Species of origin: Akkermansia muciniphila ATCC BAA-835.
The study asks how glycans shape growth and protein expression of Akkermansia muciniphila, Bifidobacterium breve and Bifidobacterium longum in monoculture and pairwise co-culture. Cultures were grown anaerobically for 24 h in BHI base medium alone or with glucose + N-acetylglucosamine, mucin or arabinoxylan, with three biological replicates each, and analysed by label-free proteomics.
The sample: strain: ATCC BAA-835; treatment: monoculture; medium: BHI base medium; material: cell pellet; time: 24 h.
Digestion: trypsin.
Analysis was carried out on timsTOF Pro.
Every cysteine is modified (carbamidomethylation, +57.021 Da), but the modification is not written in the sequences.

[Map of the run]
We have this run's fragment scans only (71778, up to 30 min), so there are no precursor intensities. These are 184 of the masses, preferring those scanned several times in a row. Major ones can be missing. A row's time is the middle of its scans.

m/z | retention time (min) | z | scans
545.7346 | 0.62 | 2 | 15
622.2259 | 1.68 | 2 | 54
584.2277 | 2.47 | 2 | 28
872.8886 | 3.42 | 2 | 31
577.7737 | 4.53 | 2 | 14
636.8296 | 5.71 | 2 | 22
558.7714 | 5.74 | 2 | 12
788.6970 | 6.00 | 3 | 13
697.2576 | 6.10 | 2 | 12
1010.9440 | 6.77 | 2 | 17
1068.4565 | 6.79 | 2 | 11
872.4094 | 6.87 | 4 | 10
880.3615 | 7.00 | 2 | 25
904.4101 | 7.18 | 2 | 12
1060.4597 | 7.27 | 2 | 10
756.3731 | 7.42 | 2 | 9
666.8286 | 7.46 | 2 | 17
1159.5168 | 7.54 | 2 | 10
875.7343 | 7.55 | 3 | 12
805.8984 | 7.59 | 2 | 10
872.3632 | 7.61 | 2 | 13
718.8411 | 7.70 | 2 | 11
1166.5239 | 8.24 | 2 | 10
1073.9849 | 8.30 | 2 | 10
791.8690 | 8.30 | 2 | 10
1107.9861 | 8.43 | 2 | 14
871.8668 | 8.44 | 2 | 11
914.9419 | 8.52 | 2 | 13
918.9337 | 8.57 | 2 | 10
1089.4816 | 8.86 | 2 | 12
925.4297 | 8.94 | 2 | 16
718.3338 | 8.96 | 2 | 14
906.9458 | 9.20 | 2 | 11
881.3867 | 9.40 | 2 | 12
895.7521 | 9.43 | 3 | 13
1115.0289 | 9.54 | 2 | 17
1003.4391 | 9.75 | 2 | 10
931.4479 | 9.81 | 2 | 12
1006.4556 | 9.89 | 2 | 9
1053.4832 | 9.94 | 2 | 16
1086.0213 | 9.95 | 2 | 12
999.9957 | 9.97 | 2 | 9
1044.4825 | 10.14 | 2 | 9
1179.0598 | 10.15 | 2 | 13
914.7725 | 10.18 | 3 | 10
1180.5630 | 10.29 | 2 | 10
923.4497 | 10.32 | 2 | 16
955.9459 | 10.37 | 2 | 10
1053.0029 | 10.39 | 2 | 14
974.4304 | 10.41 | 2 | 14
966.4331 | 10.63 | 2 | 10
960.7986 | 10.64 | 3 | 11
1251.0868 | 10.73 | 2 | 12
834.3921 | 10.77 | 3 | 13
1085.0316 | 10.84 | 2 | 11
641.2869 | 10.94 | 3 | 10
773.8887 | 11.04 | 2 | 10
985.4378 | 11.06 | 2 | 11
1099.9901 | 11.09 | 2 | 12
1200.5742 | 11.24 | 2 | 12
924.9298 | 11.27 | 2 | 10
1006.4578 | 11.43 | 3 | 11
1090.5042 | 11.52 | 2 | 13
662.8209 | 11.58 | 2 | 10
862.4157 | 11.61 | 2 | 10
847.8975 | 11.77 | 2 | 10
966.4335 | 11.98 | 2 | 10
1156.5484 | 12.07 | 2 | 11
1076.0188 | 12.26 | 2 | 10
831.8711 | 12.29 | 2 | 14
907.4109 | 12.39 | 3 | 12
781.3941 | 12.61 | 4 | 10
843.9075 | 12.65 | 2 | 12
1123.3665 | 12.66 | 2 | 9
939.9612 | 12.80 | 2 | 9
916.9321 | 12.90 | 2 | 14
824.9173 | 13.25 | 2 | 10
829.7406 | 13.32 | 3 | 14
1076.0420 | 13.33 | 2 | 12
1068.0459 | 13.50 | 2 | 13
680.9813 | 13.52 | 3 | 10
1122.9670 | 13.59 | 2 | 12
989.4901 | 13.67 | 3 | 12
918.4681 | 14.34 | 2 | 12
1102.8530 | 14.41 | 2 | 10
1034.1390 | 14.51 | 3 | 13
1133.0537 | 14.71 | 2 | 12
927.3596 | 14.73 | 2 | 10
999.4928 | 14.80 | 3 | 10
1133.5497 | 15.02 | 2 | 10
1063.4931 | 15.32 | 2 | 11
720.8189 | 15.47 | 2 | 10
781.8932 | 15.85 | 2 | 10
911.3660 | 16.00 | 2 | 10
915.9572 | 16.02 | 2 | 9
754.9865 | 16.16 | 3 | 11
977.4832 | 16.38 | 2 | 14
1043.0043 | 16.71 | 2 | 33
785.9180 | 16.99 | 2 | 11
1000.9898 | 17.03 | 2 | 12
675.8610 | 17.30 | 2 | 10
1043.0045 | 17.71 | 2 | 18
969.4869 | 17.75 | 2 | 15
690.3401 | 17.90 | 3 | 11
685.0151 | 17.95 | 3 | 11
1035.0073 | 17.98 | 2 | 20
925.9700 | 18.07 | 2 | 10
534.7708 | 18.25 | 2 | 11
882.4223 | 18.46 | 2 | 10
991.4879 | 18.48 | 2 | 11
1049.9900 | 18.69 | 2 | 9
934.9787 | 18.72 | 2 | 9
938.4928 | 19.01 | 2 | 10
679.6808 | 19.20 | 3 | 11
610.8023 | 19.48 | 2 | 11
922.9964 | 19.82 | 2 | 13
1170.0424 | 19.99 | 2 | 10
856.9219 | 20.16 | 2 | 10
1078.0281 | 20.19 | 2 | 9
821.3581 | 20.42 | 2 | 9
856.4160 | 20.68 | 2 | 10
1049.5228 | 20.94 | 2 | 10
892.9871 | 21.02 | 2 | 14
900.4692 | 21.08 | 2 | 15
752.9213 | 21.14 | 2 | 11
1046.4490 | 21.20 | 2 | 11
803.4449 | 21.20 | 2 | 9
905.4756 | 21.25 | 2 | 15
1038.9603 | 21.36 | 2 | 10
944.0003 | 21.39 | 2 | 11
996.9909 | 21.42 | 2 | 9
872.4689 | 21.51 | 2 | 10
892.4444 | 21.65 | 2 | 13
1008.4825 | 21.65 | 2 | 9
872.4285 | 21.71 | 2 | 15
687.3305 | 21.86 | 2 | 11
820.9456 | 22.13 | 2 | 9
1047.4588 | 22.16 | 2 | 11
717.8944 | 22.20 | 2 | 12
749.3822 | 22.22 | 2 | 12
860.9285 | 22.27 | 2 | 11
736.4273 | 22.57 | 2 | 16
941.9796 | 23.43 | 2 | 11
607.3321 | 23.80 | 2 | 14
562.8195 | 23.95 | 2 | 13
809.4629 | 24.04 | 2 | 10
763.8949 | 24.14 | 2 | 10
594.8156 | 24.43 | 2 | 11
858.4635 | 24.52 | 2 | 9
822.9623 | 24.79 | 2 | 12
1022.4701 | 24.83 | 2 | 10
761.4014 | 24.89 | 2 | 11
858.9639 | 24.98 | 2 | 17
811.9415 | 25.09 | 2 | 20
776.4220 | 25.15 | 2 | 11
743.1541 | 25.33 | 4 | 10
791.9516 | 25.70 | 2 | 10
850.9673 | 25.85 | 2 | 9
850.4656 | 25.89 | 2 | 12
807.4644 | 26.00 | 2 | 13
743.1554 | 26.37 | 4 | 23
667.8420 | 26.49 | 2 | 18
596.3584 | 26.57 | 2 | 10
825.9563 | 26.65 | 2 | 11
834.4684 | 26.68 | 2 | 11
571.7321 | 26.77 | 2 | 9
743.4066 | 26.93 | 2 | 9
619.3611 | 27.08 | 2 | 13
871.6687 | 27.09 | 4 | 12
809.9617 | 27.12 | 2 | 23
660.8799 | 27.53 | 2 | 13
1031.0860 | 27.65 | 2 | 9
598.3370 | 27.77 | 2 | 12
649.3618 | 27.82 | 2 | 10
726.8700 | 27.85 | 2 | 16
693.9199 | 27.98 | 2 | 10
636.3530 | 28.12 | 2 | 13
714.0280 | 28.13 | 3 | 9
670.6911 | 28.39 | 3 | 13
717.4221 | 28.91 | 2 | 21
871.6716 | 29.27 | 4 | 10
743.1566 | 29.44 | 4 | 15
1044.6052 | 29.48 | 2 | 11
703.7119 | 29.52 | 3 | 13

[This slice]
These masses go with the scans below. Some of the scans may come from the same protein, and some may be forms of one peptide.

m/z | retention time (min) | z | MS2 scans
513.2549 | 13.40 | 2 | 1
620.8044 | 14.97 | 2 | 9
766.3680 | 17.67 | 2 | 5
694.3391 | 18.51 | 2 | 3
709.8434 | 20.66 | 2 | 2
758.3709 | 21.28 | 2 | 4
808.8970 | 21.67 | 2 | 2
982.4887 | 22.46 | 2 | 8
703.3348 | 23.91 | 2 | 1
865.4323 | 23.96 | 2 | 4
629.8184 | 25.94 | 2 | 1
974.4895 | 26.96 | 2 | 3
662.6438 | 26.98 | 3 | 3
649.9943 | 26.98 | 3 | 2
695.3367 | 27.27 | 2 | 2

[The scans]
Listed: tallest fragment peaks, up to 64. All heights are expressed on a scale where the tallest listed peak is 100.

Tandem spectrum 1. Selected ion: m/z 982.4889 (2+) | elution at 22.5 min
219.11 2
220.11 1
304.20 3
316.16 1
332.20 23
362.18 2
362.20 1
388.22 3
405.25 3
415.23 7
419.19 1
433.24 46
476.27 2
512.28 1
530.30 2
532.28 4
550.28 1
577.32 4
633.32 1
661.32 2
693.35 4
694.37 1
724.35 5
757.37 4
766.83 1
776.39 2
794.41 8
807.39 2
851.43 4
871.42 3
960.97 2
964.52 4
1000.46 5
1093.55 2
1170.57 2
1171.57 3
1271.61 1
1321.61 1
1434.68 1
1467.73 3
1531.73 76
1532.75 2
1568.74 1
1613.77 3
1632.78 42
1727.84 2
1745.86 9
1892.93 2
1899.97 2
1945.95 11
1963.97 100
Interpreted peaks: 476.27 y_4+; 577.32 y_5+ +T; 724.35 y_6+ +M[Oxidation]; 871.42 y_7+ +F; 1000.46 y_8+ +E; 1170.57 y_10+ +GI; 1271.61 y_11+ +T; 1434.68 y_12+ +Y; 1531.73 y_13+ +P; 1632.78 y_14+ +T; 1745.86 y_15+ +I; 1892.93 y_16+ +F; 219.11 b_2+ +AF; 332.20 b_3+ +I; 433.24 b_4+ +T; 530.30 b_5+ +P; 693.35 b_6+ +Y; 794.41 b_7+ +T; 851.43 b_8+ +G; 964.52 b_9+ +I; 1093.55 b_10+ +E; 1467.73 y_13-CH4SO+; 757.37 y_13-H2O++; 1727.84 y_15-H2O+; 415.23 b_4-H2O+; 512.28 b_5-H2O+; 776.39 b_7-H2O+; 304.20 a_3+; 405.25 a_4+; 1963.97 precursor+; 362.20 FIT internal; 419.19 PYTG internal; 532.28 PYTGI internal; 1171.57 y_10+ iso1
First choice: AFITPYTGIEFM[Oxidation]TSELK, 99%

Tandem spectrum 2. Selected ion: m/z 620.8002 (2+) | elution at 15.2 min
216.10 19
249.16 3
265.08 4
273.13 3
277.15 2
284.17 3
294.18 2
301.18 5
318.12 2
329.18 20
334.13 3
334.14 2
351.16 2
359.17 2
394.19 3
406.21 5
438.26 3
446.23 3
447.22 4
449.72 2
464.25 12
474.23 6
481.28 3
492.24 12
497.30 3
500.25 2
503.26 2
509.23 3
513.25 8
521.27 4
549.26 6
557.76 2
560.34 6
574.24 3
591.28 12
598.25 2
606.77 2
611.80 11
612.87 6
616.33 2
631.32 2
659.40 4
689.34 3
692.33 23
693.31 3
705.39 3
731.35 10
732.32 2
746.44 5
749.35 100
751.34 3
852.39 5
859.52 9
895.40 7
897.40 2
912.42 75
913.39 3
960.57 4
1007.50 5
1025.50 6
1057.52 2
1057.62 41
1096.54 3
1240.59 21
Interpreted peaks: 591.28 y_4+; 692.33 y_5+ +T; 749.35 y_6+ +G; 912.42 y_7+ +Y; 1025.50 y_8+ +L; 513.25 y_8++; 1096.54 y_9+ +A; 216.10 b_3+ +SGA; 329.18 b_4+ +L; 492.24 b_5+ +Y; 549.26 b_6+ +G; 731.35 y_6-H2O+; 732.32 y_6-NH3+; 895.40 y_7-NH3+; 1007.50 y_8-H2O+; 474.23 b_5-H2O+; 464.25 a_5+; 611.80 precursor-H2O++; 1240.59 precursor+; 249.16 LY-CO internal; 277.15 LY internal
First choice: SGALYGTWTER, 99%

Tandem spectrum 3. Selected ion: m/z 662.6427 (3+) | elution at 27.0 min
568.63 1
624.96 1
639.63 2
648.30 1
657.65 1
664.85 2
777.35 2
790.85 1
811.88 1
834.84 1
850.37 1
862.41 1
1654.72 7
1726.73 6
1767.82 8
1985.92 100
Interpreted peaks: 777.35 y_13++; 1654.72 y_14+ +T; 1767.82 y_15+ +I; 1726.73 b_15+; 1985.92 precursor+
First choice: AFITPYTGIEFMTSELK with a calcium ion in place of two protons (+37.947 Da); the site is not settled, 40%; alternatively something else, 60%

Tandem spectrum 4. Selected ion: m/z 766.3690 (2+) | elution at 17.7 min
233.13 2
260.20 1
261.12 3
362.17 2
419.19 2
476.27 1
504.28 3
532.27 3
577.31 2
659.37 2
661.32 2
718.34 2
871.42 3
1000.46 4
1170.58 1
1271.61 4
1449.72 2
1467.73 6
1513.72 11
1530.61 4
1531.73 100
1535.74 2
Compared with scan 1, this peptide measures about 432.24 Da lighter. Recurring here: scan 1's y_4+, y_5+, y_7+, y_8+, y_10+ and y_11+. Shifted by that mass: scan 1's b_7+ to 362.17 (b_3+ here), b_8+ to 419.19 (b_4+ here), b_9+ to 532.27 (b_5+ here), b_10+ to 661.32 (b_6+ here).
Interpreted peaks: 260.20 y_2+ +LK; 476.27 y_4+ +SE; 577.31 y_5+ +T; 871.42 y_7+ +FM[Oxidation]; 1000.46 y_8+ +E; 1170.58 y_10+ +GI; 1271.61 y_11+ +T; 261.12 b_2+ +PY; 362.17 b_3+ +T; 419.19 b_4+ +G; 532.27 b_5+ +I; 661.32 b_6+ +E; 233.13 a_2+; 504.28 a_5+; 1531.73 precursor+
First choice: PYTGIEFM[Oxidation]TSELK, 99%

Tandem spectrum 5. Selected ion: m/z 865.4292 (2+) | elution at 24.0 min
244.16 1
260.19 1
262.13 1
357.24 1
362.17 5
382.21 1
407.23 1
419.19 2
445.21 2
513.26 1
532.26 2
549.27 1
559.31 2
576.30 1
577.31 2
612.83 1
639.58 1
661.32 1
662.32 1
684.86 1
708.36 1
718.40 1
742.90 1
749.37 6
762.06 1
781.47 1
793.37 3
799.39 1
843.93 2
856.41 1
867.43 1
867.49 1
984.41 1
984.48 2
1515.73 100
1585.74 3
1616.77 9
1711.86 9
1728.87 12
Interpreted peaks: 260.19 y_2+ +LK; 577.31 y_5+ +TSE; 708.36 y_6+ +M; 984.48 y_8+ +EF; 549.27 y_9++ +I; 1515.73 y_13+; 1616.77 y_14+ +T; 576.30 b_5+; 559.31 y_5-H2O+; 749.37 y_13-H2O++; 362.17 TPY internal; 419.19 PYTG internal
First choice: ITPYTGIEFMTSELK, 90%

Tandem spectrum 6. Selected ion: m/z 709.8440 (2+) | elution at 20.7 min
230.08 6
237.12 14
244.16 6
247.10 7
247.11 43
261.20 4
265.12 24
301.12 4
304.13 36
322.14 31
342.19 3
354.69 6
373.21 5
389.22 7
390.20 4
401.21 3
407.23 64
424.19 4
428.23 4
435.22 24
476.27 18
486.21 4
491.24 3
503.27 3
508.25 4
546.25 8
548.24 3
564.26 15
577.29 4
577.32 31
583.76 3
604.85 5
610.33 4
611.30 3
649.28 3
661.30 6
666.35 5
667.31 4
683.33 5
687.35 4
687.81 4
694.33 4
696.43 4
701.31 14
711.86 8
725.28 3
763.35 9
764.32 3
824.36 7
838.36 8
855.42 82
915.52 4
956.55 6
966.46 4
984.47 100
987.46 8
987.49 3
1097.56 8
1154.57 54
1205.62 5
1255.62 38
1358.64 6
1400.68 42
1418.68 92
Interpreted peaks: 476.27 y_4+; 577.32 y_5+ +T; 855.42 y_7+ +FM; 984.47 y_8+ +E; 1097.56 y_9+ +I; 1154.57 y_10+ +G; 1255.62 y_11+ +T; 265.12 b_2+ +YT; 322.14 b_3+ +G; 435.22 b_4+ +I; 564.26 b_5+ +E; 966.46 y_8-H2O+; 247.11 b_2-H2O+; 304.13 b_3-H2O+; 546.25 b_5-H2O+; 824.36 b_7-H2O+; 237.12 a_2+; 407.23 a_4+; 1418.68 precursor+
First choice: YTGIEFMTSELK, 99%

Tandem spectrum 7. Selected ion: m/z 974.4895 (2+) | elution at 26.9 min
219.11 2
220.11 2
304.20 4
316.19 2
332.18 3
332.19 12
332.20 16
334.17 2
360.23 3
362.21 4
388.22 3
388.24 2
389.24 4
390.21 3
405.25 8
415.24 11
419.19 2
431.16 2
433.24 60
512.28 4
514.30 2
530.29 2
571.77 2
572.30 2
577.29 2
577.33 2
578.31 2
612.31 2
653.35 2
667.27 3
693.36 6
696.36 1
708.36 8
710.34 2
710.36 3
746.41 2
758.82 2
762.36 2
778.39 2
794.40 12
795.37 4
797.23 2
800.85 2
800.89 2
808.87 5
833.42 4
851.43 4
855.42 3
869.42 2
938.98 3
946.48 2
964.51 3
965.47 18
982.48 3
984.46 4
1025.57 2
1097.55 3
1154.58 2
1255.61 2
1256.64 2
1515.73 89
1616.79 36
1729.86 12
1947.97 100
Relative to scan 1, this peptide measures about 16.00 Da lighter. The peaks in common include scan 1's b_3+, b_4+, b_5+, b_6+, b_7+, b_8+, b_9+ and y_5+. Moved by the same mass: that scan's y_6+ to 708.36, y_7+ to 855.42, y_8+ to 984.46, y_10+ to 1154.58, y_11+ to 1255.61.
Interpreted peaks: 389.24 y_3+ +ELK; 577.33 y_5+ +TS; 708.36 y_6+ +M; 855.42 y_7+ +F; 984.46 y_8+ +E; 1097.55 y_9+ +I; 1154.58 y_10+ +G; 1255.61 y_11+ +T; 1515.73 y_13+ +PY; 1616.79 y_14+ +T; 1729.86 y_15+ +I; 938.98 y_16++ +F; 219.11 b_2+ +AF; 332.20 b_3+ +I; 433.24 b_4+ +T; 530.29 b_5+ +P; 693.36 b_6+ +Y; 794.40 b_7+ +T; 851.43 b_8+ +G; 964.51 b_9+ +I; 415.24 b_4-H2O+; 512.28 b_5-H2O+; 833.42 b_8-H2O+; 304.20 a_3+; 405.25 a_4+; 965.47 precursor-H2O++; 1947.97 precursor+; 362.21 FIT internal; 419.19 PYTG internal
First choice: AFITPYTGIEFMTSELK, 99%

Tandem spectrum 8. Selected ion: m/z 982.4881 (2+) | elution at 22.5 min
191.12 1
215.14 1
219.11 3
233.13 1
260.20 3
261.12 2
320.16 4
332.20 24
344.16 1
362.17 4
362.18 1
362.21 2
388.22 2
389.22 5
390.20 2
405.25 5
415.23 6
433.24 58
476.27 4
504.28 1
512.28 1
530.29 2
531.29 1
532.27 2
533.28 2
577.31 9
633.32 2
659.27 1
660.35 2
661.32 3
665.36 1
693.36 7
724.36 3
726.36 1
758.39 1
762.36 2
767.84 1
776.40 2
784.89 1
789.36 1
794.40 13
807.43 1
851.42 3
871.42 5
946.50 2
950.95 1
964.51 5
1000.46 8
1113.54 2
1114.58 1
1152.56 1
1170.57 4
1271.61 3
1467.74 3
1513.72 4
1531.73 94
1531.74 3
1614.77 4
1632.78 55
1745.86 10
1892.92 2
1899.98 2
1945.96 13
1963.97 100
Same precursor as scan 1 and at about the same time. Shared peaks include that scan's y_7+, y_8+, y_10+, y_11+, y_13+, y_14+, y_15+ and y_16+.
Interpreted peaks: 260.20 y_2+ +LK; 476.27 y_4+ +SE; 577.31 y_5+ +T; 724.36 y_6+ +M[Oxidation]; 871.42 y_7+ +F; 1000.46 y_8+ +E; 1113.54 y_9+ +I; 1170.57 y_10+ +G; 1271.61 y_11+ +T; 1531.73 y_13+ +PY; 1632.78 y_14+ +T; 1745.86 y_15+ +I; 1892.92 y_16+ +F; 219.11 b_2+ +AF; 332.20 b_3+ +I; 433.24 b_4+ +T; 530.29 b_5+ +P; 693.36 b_6+ +Y; 794.40 b_7+ +T; 851.42 b_8+ +G; 964.51 b_9+ +I; 660.35 y_6-CH4SO+; 807.43 y_7-CH4SO+; 1152.56 y_10-H2O+; 1467.74 y_13-CH4SO+; 1513.72 y_13-H2O+; 1614.77 y_14-H2O+; 415.23 b_4-H2O+; 512.28 b_5-H2O+; 776.40 b_7-H2O+; 946.50 b_9-H2O+; 191.12 a_2+; 405.25 a_4+; 665.36 a_6+; 1963.97 precursor+; 233.13 PY-CO internal; 261.12 PY internal; 344.16 TPY-H2O internal; 362.17 TPY internal; 362.21 FIT internal; 390.20 IEF internal; 532.27 PYTGI internal; 661.32 PYTGIE internal
First choice: AFITPYTGIEFM[Oxidation]TSELK, 99%

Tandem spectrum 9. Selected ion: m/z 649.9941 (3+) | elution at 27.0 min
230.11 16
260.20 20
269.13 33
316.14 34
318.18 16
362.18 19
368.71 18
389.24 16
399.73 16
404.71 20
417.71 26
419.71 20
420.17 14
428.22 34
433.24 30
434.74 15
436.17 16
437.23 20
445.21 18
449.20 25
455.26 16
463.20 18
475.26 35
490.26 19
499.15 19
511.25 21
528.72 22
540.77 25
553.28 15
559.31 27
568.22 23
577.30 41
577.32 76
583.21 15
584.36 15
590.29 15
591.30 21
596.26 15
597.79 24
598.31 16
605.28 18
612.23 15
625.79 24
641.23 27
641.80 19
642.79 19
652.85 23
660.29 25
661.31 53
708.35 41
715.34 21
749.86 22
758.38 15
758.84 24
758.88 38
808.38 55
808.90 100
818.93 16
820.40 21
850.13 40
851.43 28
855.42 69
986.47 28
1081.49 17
The same neutral mass as scan 7, at another charge and at about the same time. Recurring here: scan 7's b_4+, b_8+, y_3+, y_5+, y_6+ and y_7+.
Interpreted peaks: 260.20 y_2+ +LK; 389.24 y_3+ +E; 577.32 y_5+ +TS; 708.35 y_6+ +M; 855.42 y_7+ +F; 428.22 y_7++; 758.38 y_13++; 808.90 y_14++ +T; 433.24 b_4+; 851.43 b_8+; 559.31 y_5-H2O+; 749.86 y_13-NH3++; 661.31 PYTGIE internal
First choice: AFITPYTGIEFMTSELK, 99%

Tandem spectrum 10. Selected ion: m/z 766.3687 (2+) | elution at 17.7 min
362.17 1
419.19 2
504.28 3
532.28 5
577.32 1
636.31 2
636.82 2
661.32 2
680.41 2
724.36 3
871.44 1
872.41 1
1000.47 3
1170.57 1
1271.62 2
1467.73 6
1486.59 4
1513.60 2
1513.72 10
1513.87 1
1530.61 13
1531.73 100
Same precursor as scan 4 and at about the same time. Shared peaks include that scan's b_4+, b_5+, b_6+, y_5+, y_7+, y_8+, y_10+ and y_11+.
Interpreted peaks: 577.32 y_5+; 724.36 y_6+ +M[Oxidation]; 871.44 y_7+ +F; 1000.47 y_8+ +E; 1170.57 y_10+ +GI; 1271.62 y_11+ +T; 636.31 y_11++; 362.17 b_3+ +PYT; 419.19 b_4+ +G; 532.28 b_5+ +I; 661.32 b_6+ +E; 504.28 a_5+; 1531.73 precursor+; 636.82 y_11++ iso1
First choice: PYTGIEFM[Oxidation]TSELK, 90%

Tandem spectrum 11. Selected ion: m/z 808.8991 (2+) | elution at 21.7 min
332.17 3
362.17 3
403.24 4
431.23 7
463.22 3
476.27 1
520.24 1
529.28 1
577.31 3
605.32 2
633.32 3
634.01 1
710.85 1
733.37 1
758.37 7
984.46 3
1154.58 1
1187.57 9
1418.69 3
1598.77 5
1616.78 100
Against scan 6, this peptide measures about 198.11 Da heavier. Recurring here: that scan's y_4+, y_5+, y_8+ and y_10+. Shifted by that mass: scan 6's b_3+ to 520.24 (b_5+ here), b_4+ to 633.32 (b_6+ here).
Interpreted peaks: 476.27 y_4+; 577.31 y_5+ +T; 984.46 y_8+ +EFM; 1154.58 y_10+ +GI; 1418.69 y_12+ +YT; 758.37 y_13++ +P; 362.17 b_3+ +TPY; 463.22 b_4+ +T; 520.24 b_5+ +G; 633.32 b_6+ +I; 1616.78 precursor+
First choice: TPYTGIEFMTSELK, 99%

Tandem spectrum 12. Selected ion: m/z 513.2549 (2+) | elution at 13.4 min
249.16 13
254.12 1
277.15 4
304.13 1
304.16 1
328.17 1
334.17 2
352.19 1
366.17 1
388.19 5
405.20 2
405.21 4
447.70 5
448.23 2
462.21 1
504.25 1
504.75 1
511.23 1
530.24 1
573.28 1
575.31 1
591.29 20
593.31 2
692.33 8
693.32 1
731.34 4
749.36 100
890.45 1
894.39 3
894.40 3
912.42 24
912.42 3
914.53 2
Relative to scan 2, this peptide measures about 215.09 Da lighter. Shared peaks include scan 2's y_4+, y_5+, y_6+ and y_7+. Moved by the same mass: that scan's b_5+ to 277.15 (b_2+ here), b_6+ to 334.17 (b_3+ here).
Interpreted peaks: 304.16 y_2+ +ER; 405.21 y_3+ +T; 591.29 y_4+ +W; 692.33 y_5+ +T; 749.36 y_6+ +G; 912.42 y_7+ +Y; 277.15 b_2+ +LY; 334.17 b_3+ +G; 388.19 y_3-NH3+; 573.28 y_4-H2O+; 731.34 y_6-H2O+; 366.17 y_6-H2O++; 894.40 y_7-H2O+; 447.70 y_7-H2O++; 249.16 a_2+; 504.25 precursor-H2O++; 504.75 precursor-NH3++
First choice: LYGTWTER, 99%

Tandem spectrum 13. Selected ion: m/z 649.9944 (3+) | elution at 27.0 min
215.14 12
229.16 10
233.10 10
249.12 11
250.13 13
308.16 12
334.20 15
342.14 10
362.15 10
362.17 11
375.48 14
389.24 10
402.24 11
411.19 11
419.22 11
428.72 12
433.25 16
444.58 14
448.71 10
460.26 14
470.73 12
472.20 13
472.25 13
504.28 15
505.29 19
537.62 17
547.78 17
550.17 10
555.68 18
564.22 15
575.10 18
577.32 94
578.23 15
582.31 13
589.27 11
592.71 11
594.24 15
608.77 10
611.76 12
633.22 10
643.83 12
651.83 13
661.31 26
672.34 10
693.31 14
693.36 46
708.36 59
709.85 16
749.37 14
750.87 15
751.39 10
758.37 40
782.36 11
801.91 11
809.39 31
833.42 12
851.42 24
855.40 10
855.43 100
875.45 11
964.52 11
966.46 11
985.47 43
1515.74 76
The same precursor as scan 9 and at about the same time. Shared peaks include scan 9's b_4+, b_8+, y_3+, y_5+, y_6+, y_7+ and y_13++.
Interpreted peaks: 389.24 y_3+ +ELK; 577.32 y_5+ +TS; 708.36 y_6+ +M; 855.43 y_7+ +F; 709.85 y_12++; 1515.74 y_13+ +P; 758.37 y_13++; 433.25 b_4+; 693.36 b_6+ +PY; 851.42 b_8+ +TG; 964.52 b_9+ +I; 419.22 y_7-H2O++; 966.46 y_8-H2O+; 749.37 y_13-H2O++; 833.42 b_8-H2O+; 215.14 IT internal; 362.17 TPY internal; 661.31 PYTGIE internal
First choice: AFITPYTGIEFMTSELK, 99%

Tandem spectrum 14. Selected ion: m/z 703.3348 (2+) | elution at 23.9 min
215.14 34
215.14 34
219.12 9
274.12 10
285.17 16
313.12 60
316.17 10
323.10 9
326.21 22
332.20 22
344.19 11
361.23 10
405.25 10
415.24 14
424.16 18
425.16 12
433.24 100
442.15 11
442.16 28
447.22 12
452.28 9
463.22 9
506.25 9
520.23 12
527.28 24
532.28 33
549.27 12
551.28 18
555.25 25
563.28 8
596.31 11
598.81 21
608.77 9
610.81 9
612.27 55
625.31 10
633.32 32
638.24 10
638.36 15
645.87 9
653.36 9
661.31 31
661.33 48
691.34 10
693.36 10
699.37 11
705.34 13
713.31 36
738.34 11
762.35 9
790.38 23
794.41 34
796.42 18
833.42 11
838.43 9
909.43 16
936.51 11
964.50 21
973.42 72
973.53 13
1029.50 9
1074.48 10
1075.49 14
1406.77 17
Compared with scan 8, the neutral mass is about 558.31 Da lighter. Shared peaks include that scan's b_2+, b_3+, b_4+, b_6+, b_7+ and b_9+. Moved by the same mass: that scan's y_8+ to 442.16 (y_3+ here), y_9+ to 555.25 (y_4+ here), y_10+ to 612.27 (y_5+ here), y_11+ to 713.31 (y_6+ here), y_13+ to 973.42 (y_8+ here).
Interpreted peaks: 313.12 y_2+ +FM[Oxidation]; 442.16 y_3+ +E; 555.25 y_4+ +I; 612.27 y_5+ +G; 713.31 y_6+ +T; 973.42 y_8+ +PY; 1074.48 y_9+ +T; 219.12 b_2+ +AF; 332.20 b_3+ +I; 433.24 b_4+ +T; 693.36 b_6+ +PY; 794.41 b_7+ +T; 964.50 b_9+ +GI; 424.16 y_3-H2O+; 909.43 y_8-CH4SO+; 415.24 b_4-H2O+; 833.42 b_8-H2O+; 405.25 a_4+; 936.51 a_9+; 215.14 IT internal; 447.22 GIEF internal; 463.22 TPYT internal; 532.28 PYTGI internal
First choice: AFITPYTGIEFM[Oxidation], 99%

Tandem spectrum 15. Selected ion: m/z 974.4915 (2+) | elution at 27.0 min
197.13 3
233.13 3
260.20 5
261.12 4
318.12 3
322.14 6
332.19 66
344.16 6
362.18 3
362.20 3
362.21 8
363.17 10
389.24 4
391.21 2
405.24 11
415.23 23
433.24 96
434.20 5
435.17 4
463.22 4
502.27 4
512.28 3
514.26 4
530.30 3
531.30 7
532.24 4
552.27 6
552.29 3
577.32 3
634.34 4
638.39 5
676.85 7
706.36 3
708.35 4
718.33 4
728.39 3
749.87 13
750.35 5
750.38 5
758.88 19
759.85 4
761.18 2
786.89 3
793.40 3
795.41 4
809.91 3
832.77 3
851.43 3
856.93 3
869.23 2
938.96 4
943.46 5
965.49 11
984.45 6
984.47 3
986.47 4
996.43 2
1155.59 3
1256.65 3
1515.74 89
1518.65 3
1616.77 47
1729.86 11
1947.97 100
Same precursor as scan 7 and at about the same time. The peaks in common include scan 7's y_3+, y_5+, y_6+, y_8+, y_13+, y_14+, y_15+ and y_16++.
Interpreted peaks: 260.20 y_2+ +LK; 389.24 y_3+ +E; 577.32 y_5+ +TS; 708.35 y_6+ +M; 984.47 y_8+ +EF; 1515.74 y_13+; 1616.77 y_14+ +T; 1729.86 y_15+ +I; 938.96 y_16++ +F; 332.19 b_3+ +AFI; 433.24 b_4+ +T; 530.30 b_5+ +P; 851.43 b_8+ +YTG; 749.87 y_13-NH3++; 856.93 y_15-NH3++; 415.23 b_4-H2O+; 512.28 b_5-H2O+; 965.49 precursor-H2O++; 1947.97 precursor+; 261.12 PY internal; 322.14 YTG internal; 463.22 TPYT internal
First choice: AFITPYTGIEFMTSELK, 99%

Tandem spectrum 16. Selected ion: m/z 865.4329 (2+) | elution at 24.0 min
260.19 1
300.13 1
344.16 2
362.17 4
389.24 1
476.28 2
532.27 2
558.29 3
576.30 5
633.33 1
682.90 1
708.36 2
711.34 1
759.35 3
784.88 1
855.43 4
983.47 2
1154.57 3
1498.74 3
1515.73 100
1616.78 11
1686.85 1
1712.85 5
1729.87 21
The same precursor as scan 5 and at about the same time. The peaks in common include that scan's b_5+, y_2+, y_6+, y_13+ and y_14+.
Interpreted peaks: 260.19 y_2+ +LK; 389.24 y_3+ +E; 476.28 y_4+ +S; 708.36 y_6+ +MT; 855.43 y_7+ +F; 1154.57 y_10+ +GIE; 1515.73 y_13+ +PYT; 1616.78 y_14+ +T; 576.30 b_5+; 633.33 b_6+ +G; 1498.74 y_13-NH3+; 558.29 b_5-H2O+; 1729.87 precursor+; 362.17 TPY internal; 532.27 PYTGI internal
First choice: ITPYTGIEFMTSELK, 99%

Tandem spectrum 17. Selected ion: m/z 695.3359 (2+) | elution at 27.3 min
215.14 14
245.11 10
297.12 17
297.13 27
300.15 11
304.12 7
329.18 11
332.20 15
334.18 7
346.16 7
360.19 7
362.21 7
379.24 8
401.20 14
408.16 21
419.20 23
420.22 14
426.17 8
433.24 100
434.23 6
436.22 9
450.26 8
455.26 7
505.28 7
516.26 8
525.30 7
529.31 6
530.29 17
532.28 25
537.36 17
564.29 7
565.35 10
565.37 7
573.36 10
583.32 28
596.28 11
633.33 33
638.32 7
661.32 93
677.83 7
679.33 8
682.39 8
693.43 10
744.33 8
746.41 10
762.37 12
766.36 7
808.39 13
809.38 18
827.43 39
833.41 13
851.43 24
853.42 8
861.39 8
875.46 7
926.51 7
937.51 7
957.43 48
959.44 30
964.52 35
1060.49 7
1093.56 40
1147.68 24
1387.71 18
Compared with scan 14, the neutral mass is about 16.00 Da lighter. Shared peaks include scan 14's b_3+, b_4+ and b_9+. Shifted by that mass: scan 14's y_2+ to 297.13, y_3+ to 426.17, y_5+ to 596.28, y_8+ to 957.43.
Interpreted peaks: 297.13 y_2+ +FM; 426.17 y_3+ +E; 596.28 y_5+ +GI; 957.43 y_8+ +PYT; 332.20 b_3+ +AFI; 433.24 b_4+ +T; 530.29 b_5+ +P; 851.43 b_8+ +YTG; 964.52 b_9+ +I; 1093.56 b_10+ +E; 408.16 y_3-H2O+; 679.33 y_6-H2O+; 833.41 b_8-H2O+; 300.15 GIE internal; 362.21 FIT internal; 401.20 TGIE internal; 532.28 PYTGI internal; 661.32 PYTGIE internal
First choice: AFITPYTGIEFM, 99%

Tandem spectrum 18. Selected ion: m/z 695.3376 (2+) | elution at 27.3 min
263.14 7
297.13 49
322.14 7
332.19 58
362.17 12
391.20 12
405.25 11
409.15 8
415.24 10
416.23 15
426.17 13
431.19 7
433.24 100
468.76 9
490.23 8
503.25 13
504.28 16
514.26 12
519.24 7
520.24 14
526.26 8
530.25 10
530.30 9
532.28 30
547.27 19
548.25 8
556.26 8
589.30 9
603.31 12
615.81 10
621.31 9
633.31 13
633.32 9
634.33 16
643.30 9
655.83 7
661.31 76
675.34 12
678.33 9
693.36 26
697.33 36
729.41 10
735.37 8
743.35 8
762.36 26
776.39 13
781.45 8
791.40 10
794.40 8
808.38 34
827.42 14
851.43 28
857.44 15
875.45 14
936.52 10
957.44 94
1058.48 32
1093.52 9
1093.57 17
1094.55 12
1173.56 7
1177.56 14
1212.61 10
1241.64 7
Same precursor as scan 17 and at about the same time. The peaks in common include scan 17's b_3+, b_4+, b_5+, b_8+, b_10+, y_2+, y_3+ and y_8+.
Interpreted peaks: 297.13 y_2+ +FM; 426.17 y_3+ +E; 697.33 y_6+ +TGI; 957.44 y_8+ +PY; 1058.48 y_9+ +T; 332.19 b_3+ +AFI; 433.24 b_4+ +T; 530.30 b_5+ +P; 693.36 b_6+ +Y; 794.40 b_7+ +T; 851.43 b_8+ +G; 1093.57 b_10+ +IE; 415.24 b_4-H2O+; 675.34 b_6-H2O+; 776.39 b_7-H2O+; 405.25 a_4+; 322.14 YTG internal; 362.17 TPY internal; 532.28 PYTGI internal; 661.31 PYTGIE internal
First choice: AFITPYTGIEFM, 99%

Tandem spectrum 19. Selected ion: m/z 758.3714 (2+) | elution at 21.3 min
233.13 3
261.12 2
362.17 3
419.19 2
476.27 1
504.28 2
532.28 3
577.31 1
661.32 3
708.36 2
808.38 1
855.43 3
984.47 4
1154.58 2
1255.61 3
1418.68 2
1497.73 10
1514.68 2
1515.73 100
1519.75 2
Against scan 10, this peptide measures about 15.99 Da lighter. The peaks in common include that scan's b_3+, b_4+, b_5+, b_6+ and y_5+. Shifted by that mass: scan 10's y_6+ to 708.36, y_7+ to 855.43, y_8+ to 984.47, y_10+ to 1154.58, y_11+ to 1255.61.
Interpreted peaks: 476.27 y_4+; 577.31 y_5+ +T; 708.36 y_6+ +M; 855.43 y_7+ +F; 984.47 y_8+ +E; 1154.58 y_10+ +GI; 1255.61 y_11+ +T; 1418.68 y_12+ +Y; 261.12 b_2+ +PY; 362.17 b_3+ +T; 419.19 b_4+ +G; 532.28 b_5+ +I; 661.32 b_6+ +E; 808.38 b_7+ +F; 233.13 a_2+; 504.28 a_5+; 1515.73 precursor+
First choice: PYTGIEFMTSELK, 99%

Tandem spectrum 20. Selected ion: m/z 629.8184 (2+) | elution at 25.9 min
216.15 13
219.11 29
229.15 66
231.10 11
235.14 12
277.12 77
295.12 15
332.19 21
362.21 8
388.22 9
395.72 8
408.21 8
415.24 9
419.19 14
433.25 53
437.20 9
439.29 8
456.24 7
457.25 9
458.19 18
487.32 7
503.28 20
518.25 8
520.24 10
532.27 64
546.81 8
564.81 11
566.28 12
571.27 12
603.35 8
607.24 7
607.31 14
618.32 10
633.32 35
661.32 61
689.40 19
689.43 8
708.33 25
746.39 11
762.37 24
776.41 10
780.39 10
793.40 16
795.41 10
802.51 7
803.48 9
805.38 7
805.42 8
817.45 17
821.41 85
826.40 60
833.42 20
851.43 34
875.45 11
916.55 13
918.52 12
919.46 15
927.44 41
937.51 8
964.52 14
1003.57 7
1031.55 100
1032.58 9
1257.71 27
Compared with scan 17, this peptide measures about 131.04 Da lighter. The peaks in common include that scan's b_3+, b_4+, b_8+ and b_9+. Moved by the same mass: that scan's y_3+ to 295.12 (y_2+ here), y_8+ to 826.40 (y_7+ here).
Interpreted peaks: 295.12 y_2+ +EF; 408.21 y_3+ +I; 566.28 y_5+ +TG; 826.40 y_7+ +PY; 927.44 y_8+ +T; 219.11 b_2+ +AF; 332.19 b_3+ +I; 433.25 b_4+ +T; 851.43 b_8+; 964.52 b_9+ +I; 277.12 y_2-H2O+; 415.24 b_4-H2O+; 776.41 b_7-H2O+; 833.42 b_8-H2O+; 362.21 FIT internal; 419.19 PYTG internal; 532.27 PYTGI internal; 661.32 PYTGIE internal
First choice: AFITPYTGIEF, 99%

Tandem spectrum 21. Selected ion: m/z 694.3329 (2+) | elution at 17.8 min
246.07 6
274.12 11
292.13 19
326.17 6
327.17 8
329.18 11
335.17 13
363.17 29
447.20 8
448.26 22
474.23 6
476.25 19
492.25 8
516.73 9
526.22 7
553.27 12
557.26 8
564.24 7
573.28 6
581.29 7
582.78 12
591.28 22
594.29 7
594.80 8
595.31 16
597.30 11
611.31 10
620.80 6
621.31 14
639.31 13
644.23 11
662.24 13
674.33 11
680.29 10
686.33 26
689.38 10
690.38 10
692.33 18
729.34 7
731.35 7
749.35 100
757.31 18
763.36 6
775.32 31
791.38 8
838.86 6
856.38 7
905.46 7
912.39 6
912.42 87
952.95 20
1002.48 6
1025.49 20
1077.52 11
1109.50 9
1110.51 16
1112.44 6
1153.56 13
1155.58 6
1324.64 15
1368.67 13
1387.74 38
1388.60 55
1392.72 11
Relative to scan 2, this peptide measures about 147.07 Da heavier. Recurring here: scan 2's y_4+, y_5+, y_6+, y_7+ and y_8+. Moved by the same mass: scan 2's b_3+ to 363.17 (b_4+ here), b_4+ to 476.25 (b_5+ here), b_5+ to 639.31 (b_6+ here).
Interpreted peaks: 591.28 y_4+; 692.33 y_5+ +T; 749.35 y_6+ +G; 912.42 y_7+ +Y; 1025.49 y_8+ +L; 1153.56 y_10+ +GA; 620.80 y_11++ +S; 292.13 b_3+ +FSG; 363.17 b_4+ +A; 476.25 b_5+ +L; 639.31 b_6+ +Y; 573.28 y_4-H2O+; 674.33 y_5-H2O+; 731.35 y_6-H2O+; 621.31 b_6-H2O+; 335.17 a_4+; 448.26 a_5+; 329.18 SGAL internal
First choice: FSGALYGTWTER, 99%

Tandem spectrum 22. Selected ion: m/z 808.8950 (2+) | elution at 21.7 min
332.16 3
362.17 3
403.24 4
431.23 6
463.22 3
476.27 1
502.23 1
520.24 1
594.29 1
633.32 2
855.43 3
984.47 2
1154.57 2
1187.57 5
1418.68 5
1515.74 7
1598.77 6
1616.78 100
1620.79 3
Same precursor as scan 11 and at about the same time. Recurring here: that scan's b_3+, b_4+, b_5+, b_6+, y_4+, y_8+, y_10+ and y_12+.
Interpreted peaks: 476.27 y_4+; 855.43 y_7+ +FMT; 984.47 y_8+ +E; 1154.57 y_10+ +GI; 1418.68 y_12+ +YT; 1515.74 y_13+ +P; 362.17 b_3+ +TPY; 463.22 b_4+ +T; 520.24 b_5+ +G; 633.32 b_6+ +I; 502.23 b_5-H2O+; 1616.78 precursor+
First choice: TPYTGIEFMTSELK, 99%

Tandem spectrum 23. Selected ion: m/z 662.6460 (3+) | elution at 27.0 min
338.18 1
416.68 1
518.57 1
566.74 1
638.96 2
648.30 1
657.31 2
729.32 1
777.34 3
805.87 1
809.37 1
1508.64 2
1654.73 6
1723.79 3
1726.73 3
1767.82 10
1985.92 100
Interpreted peaks: 777.34 y_13++; 1654.73 y_14+ +T; 1767.82 y_15+ +I; 638.96 y_16+++ +F; 1726.73 b_15+; 1985.92 precursor+
First choice: AFITPYTGIEFMTSELK plus a calcium ion in place of two protons (+37.947 Da), site not determined, 40%; alternatively something else, 60%

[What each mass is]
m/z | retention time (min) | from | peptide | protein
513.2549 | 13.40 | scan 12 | LYGTWTER | Outer membrane autotransporter barrel domain protein (B2UPY9)
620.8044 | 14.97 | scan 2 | SGALYGTWTER | Outer membrane autotransporter barrel domain protein (B2UPY9)
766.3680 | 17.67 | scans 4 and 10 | PYTGIEFM[Oxidation]TSELK | Outer membrane autotransporter barrel domain protein (B2UPY9)
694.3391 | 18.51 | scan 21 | FSGALYGTWTER | Outer membrane autotransporter barrel domain protein (B2UPY9)
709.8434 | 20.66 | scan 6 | YTGIEFMTSELK | Outer membrane autotransporter barrel domain protein (B2UPY9)
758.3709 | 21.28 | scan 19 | PYTGIEFMTSELK | Outer membrane autotransporter barrel domain protein (B2UPY9)
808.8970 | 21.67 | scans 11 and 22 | TPYTGIEFMTSELK | Outer membrane autotransporter barrel domain protein (B2UPY9)
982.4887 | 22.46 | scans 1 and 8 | AFITPYTGIEFM[Oxidation]TSELK | Outer membrane autotransporter barrel domain protein (B2UPY9)
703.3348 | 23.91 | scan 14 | AFITPYTGIEFM[Oxidation] | Outer membrane autotransporter barrel domain protein (B2UPY9)
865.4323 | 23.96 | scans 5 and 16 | ITPYTGIEFMTSELK | Outer membrane autotransporter barrel domain protein (B2UPY9)
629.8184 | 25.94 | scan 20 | AFITPYTGIEF | Outer membrane autotransporter barrel domain protein (B2UPY9)
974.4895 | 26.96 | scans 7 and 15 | AFITPYTGIEFMTSELK | Outer membrane autotransporter barrel domain protein (B2UPY9)
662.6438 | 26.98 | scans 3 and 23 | AFITPYTGIEFMTSELK plus a calcium ion in place of two protons (+37.947 Da), site not determined (only a guess) | Outer membrane autotransporter barrel domain protein (B2UPY9), if the peptide is right
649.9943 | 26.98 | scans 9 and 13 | AFITPYTGIEFMTSELK | Outer membrane autotransporter barrel domain protein (B2UPY9)
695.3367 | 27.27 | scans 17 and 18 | AFITPYTGIEFM | Outer membrane autotransporter barrel domain protein (B2UPY9)

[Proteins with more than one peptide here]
- Scans 1, 2, 4, 5, 6, 7, 8, 9, 10, 11, 12, 13, 14, 15, 16, 17, 18, 19, 20, 21 and 22: 10 peptides of Outer membrane autotransporter barrel domain protein (Amuc_0687, B2UPY9). These scans cover residues 890-901 and 907-923 of its 1044 residues. Scans 3 and 23 may belong here too.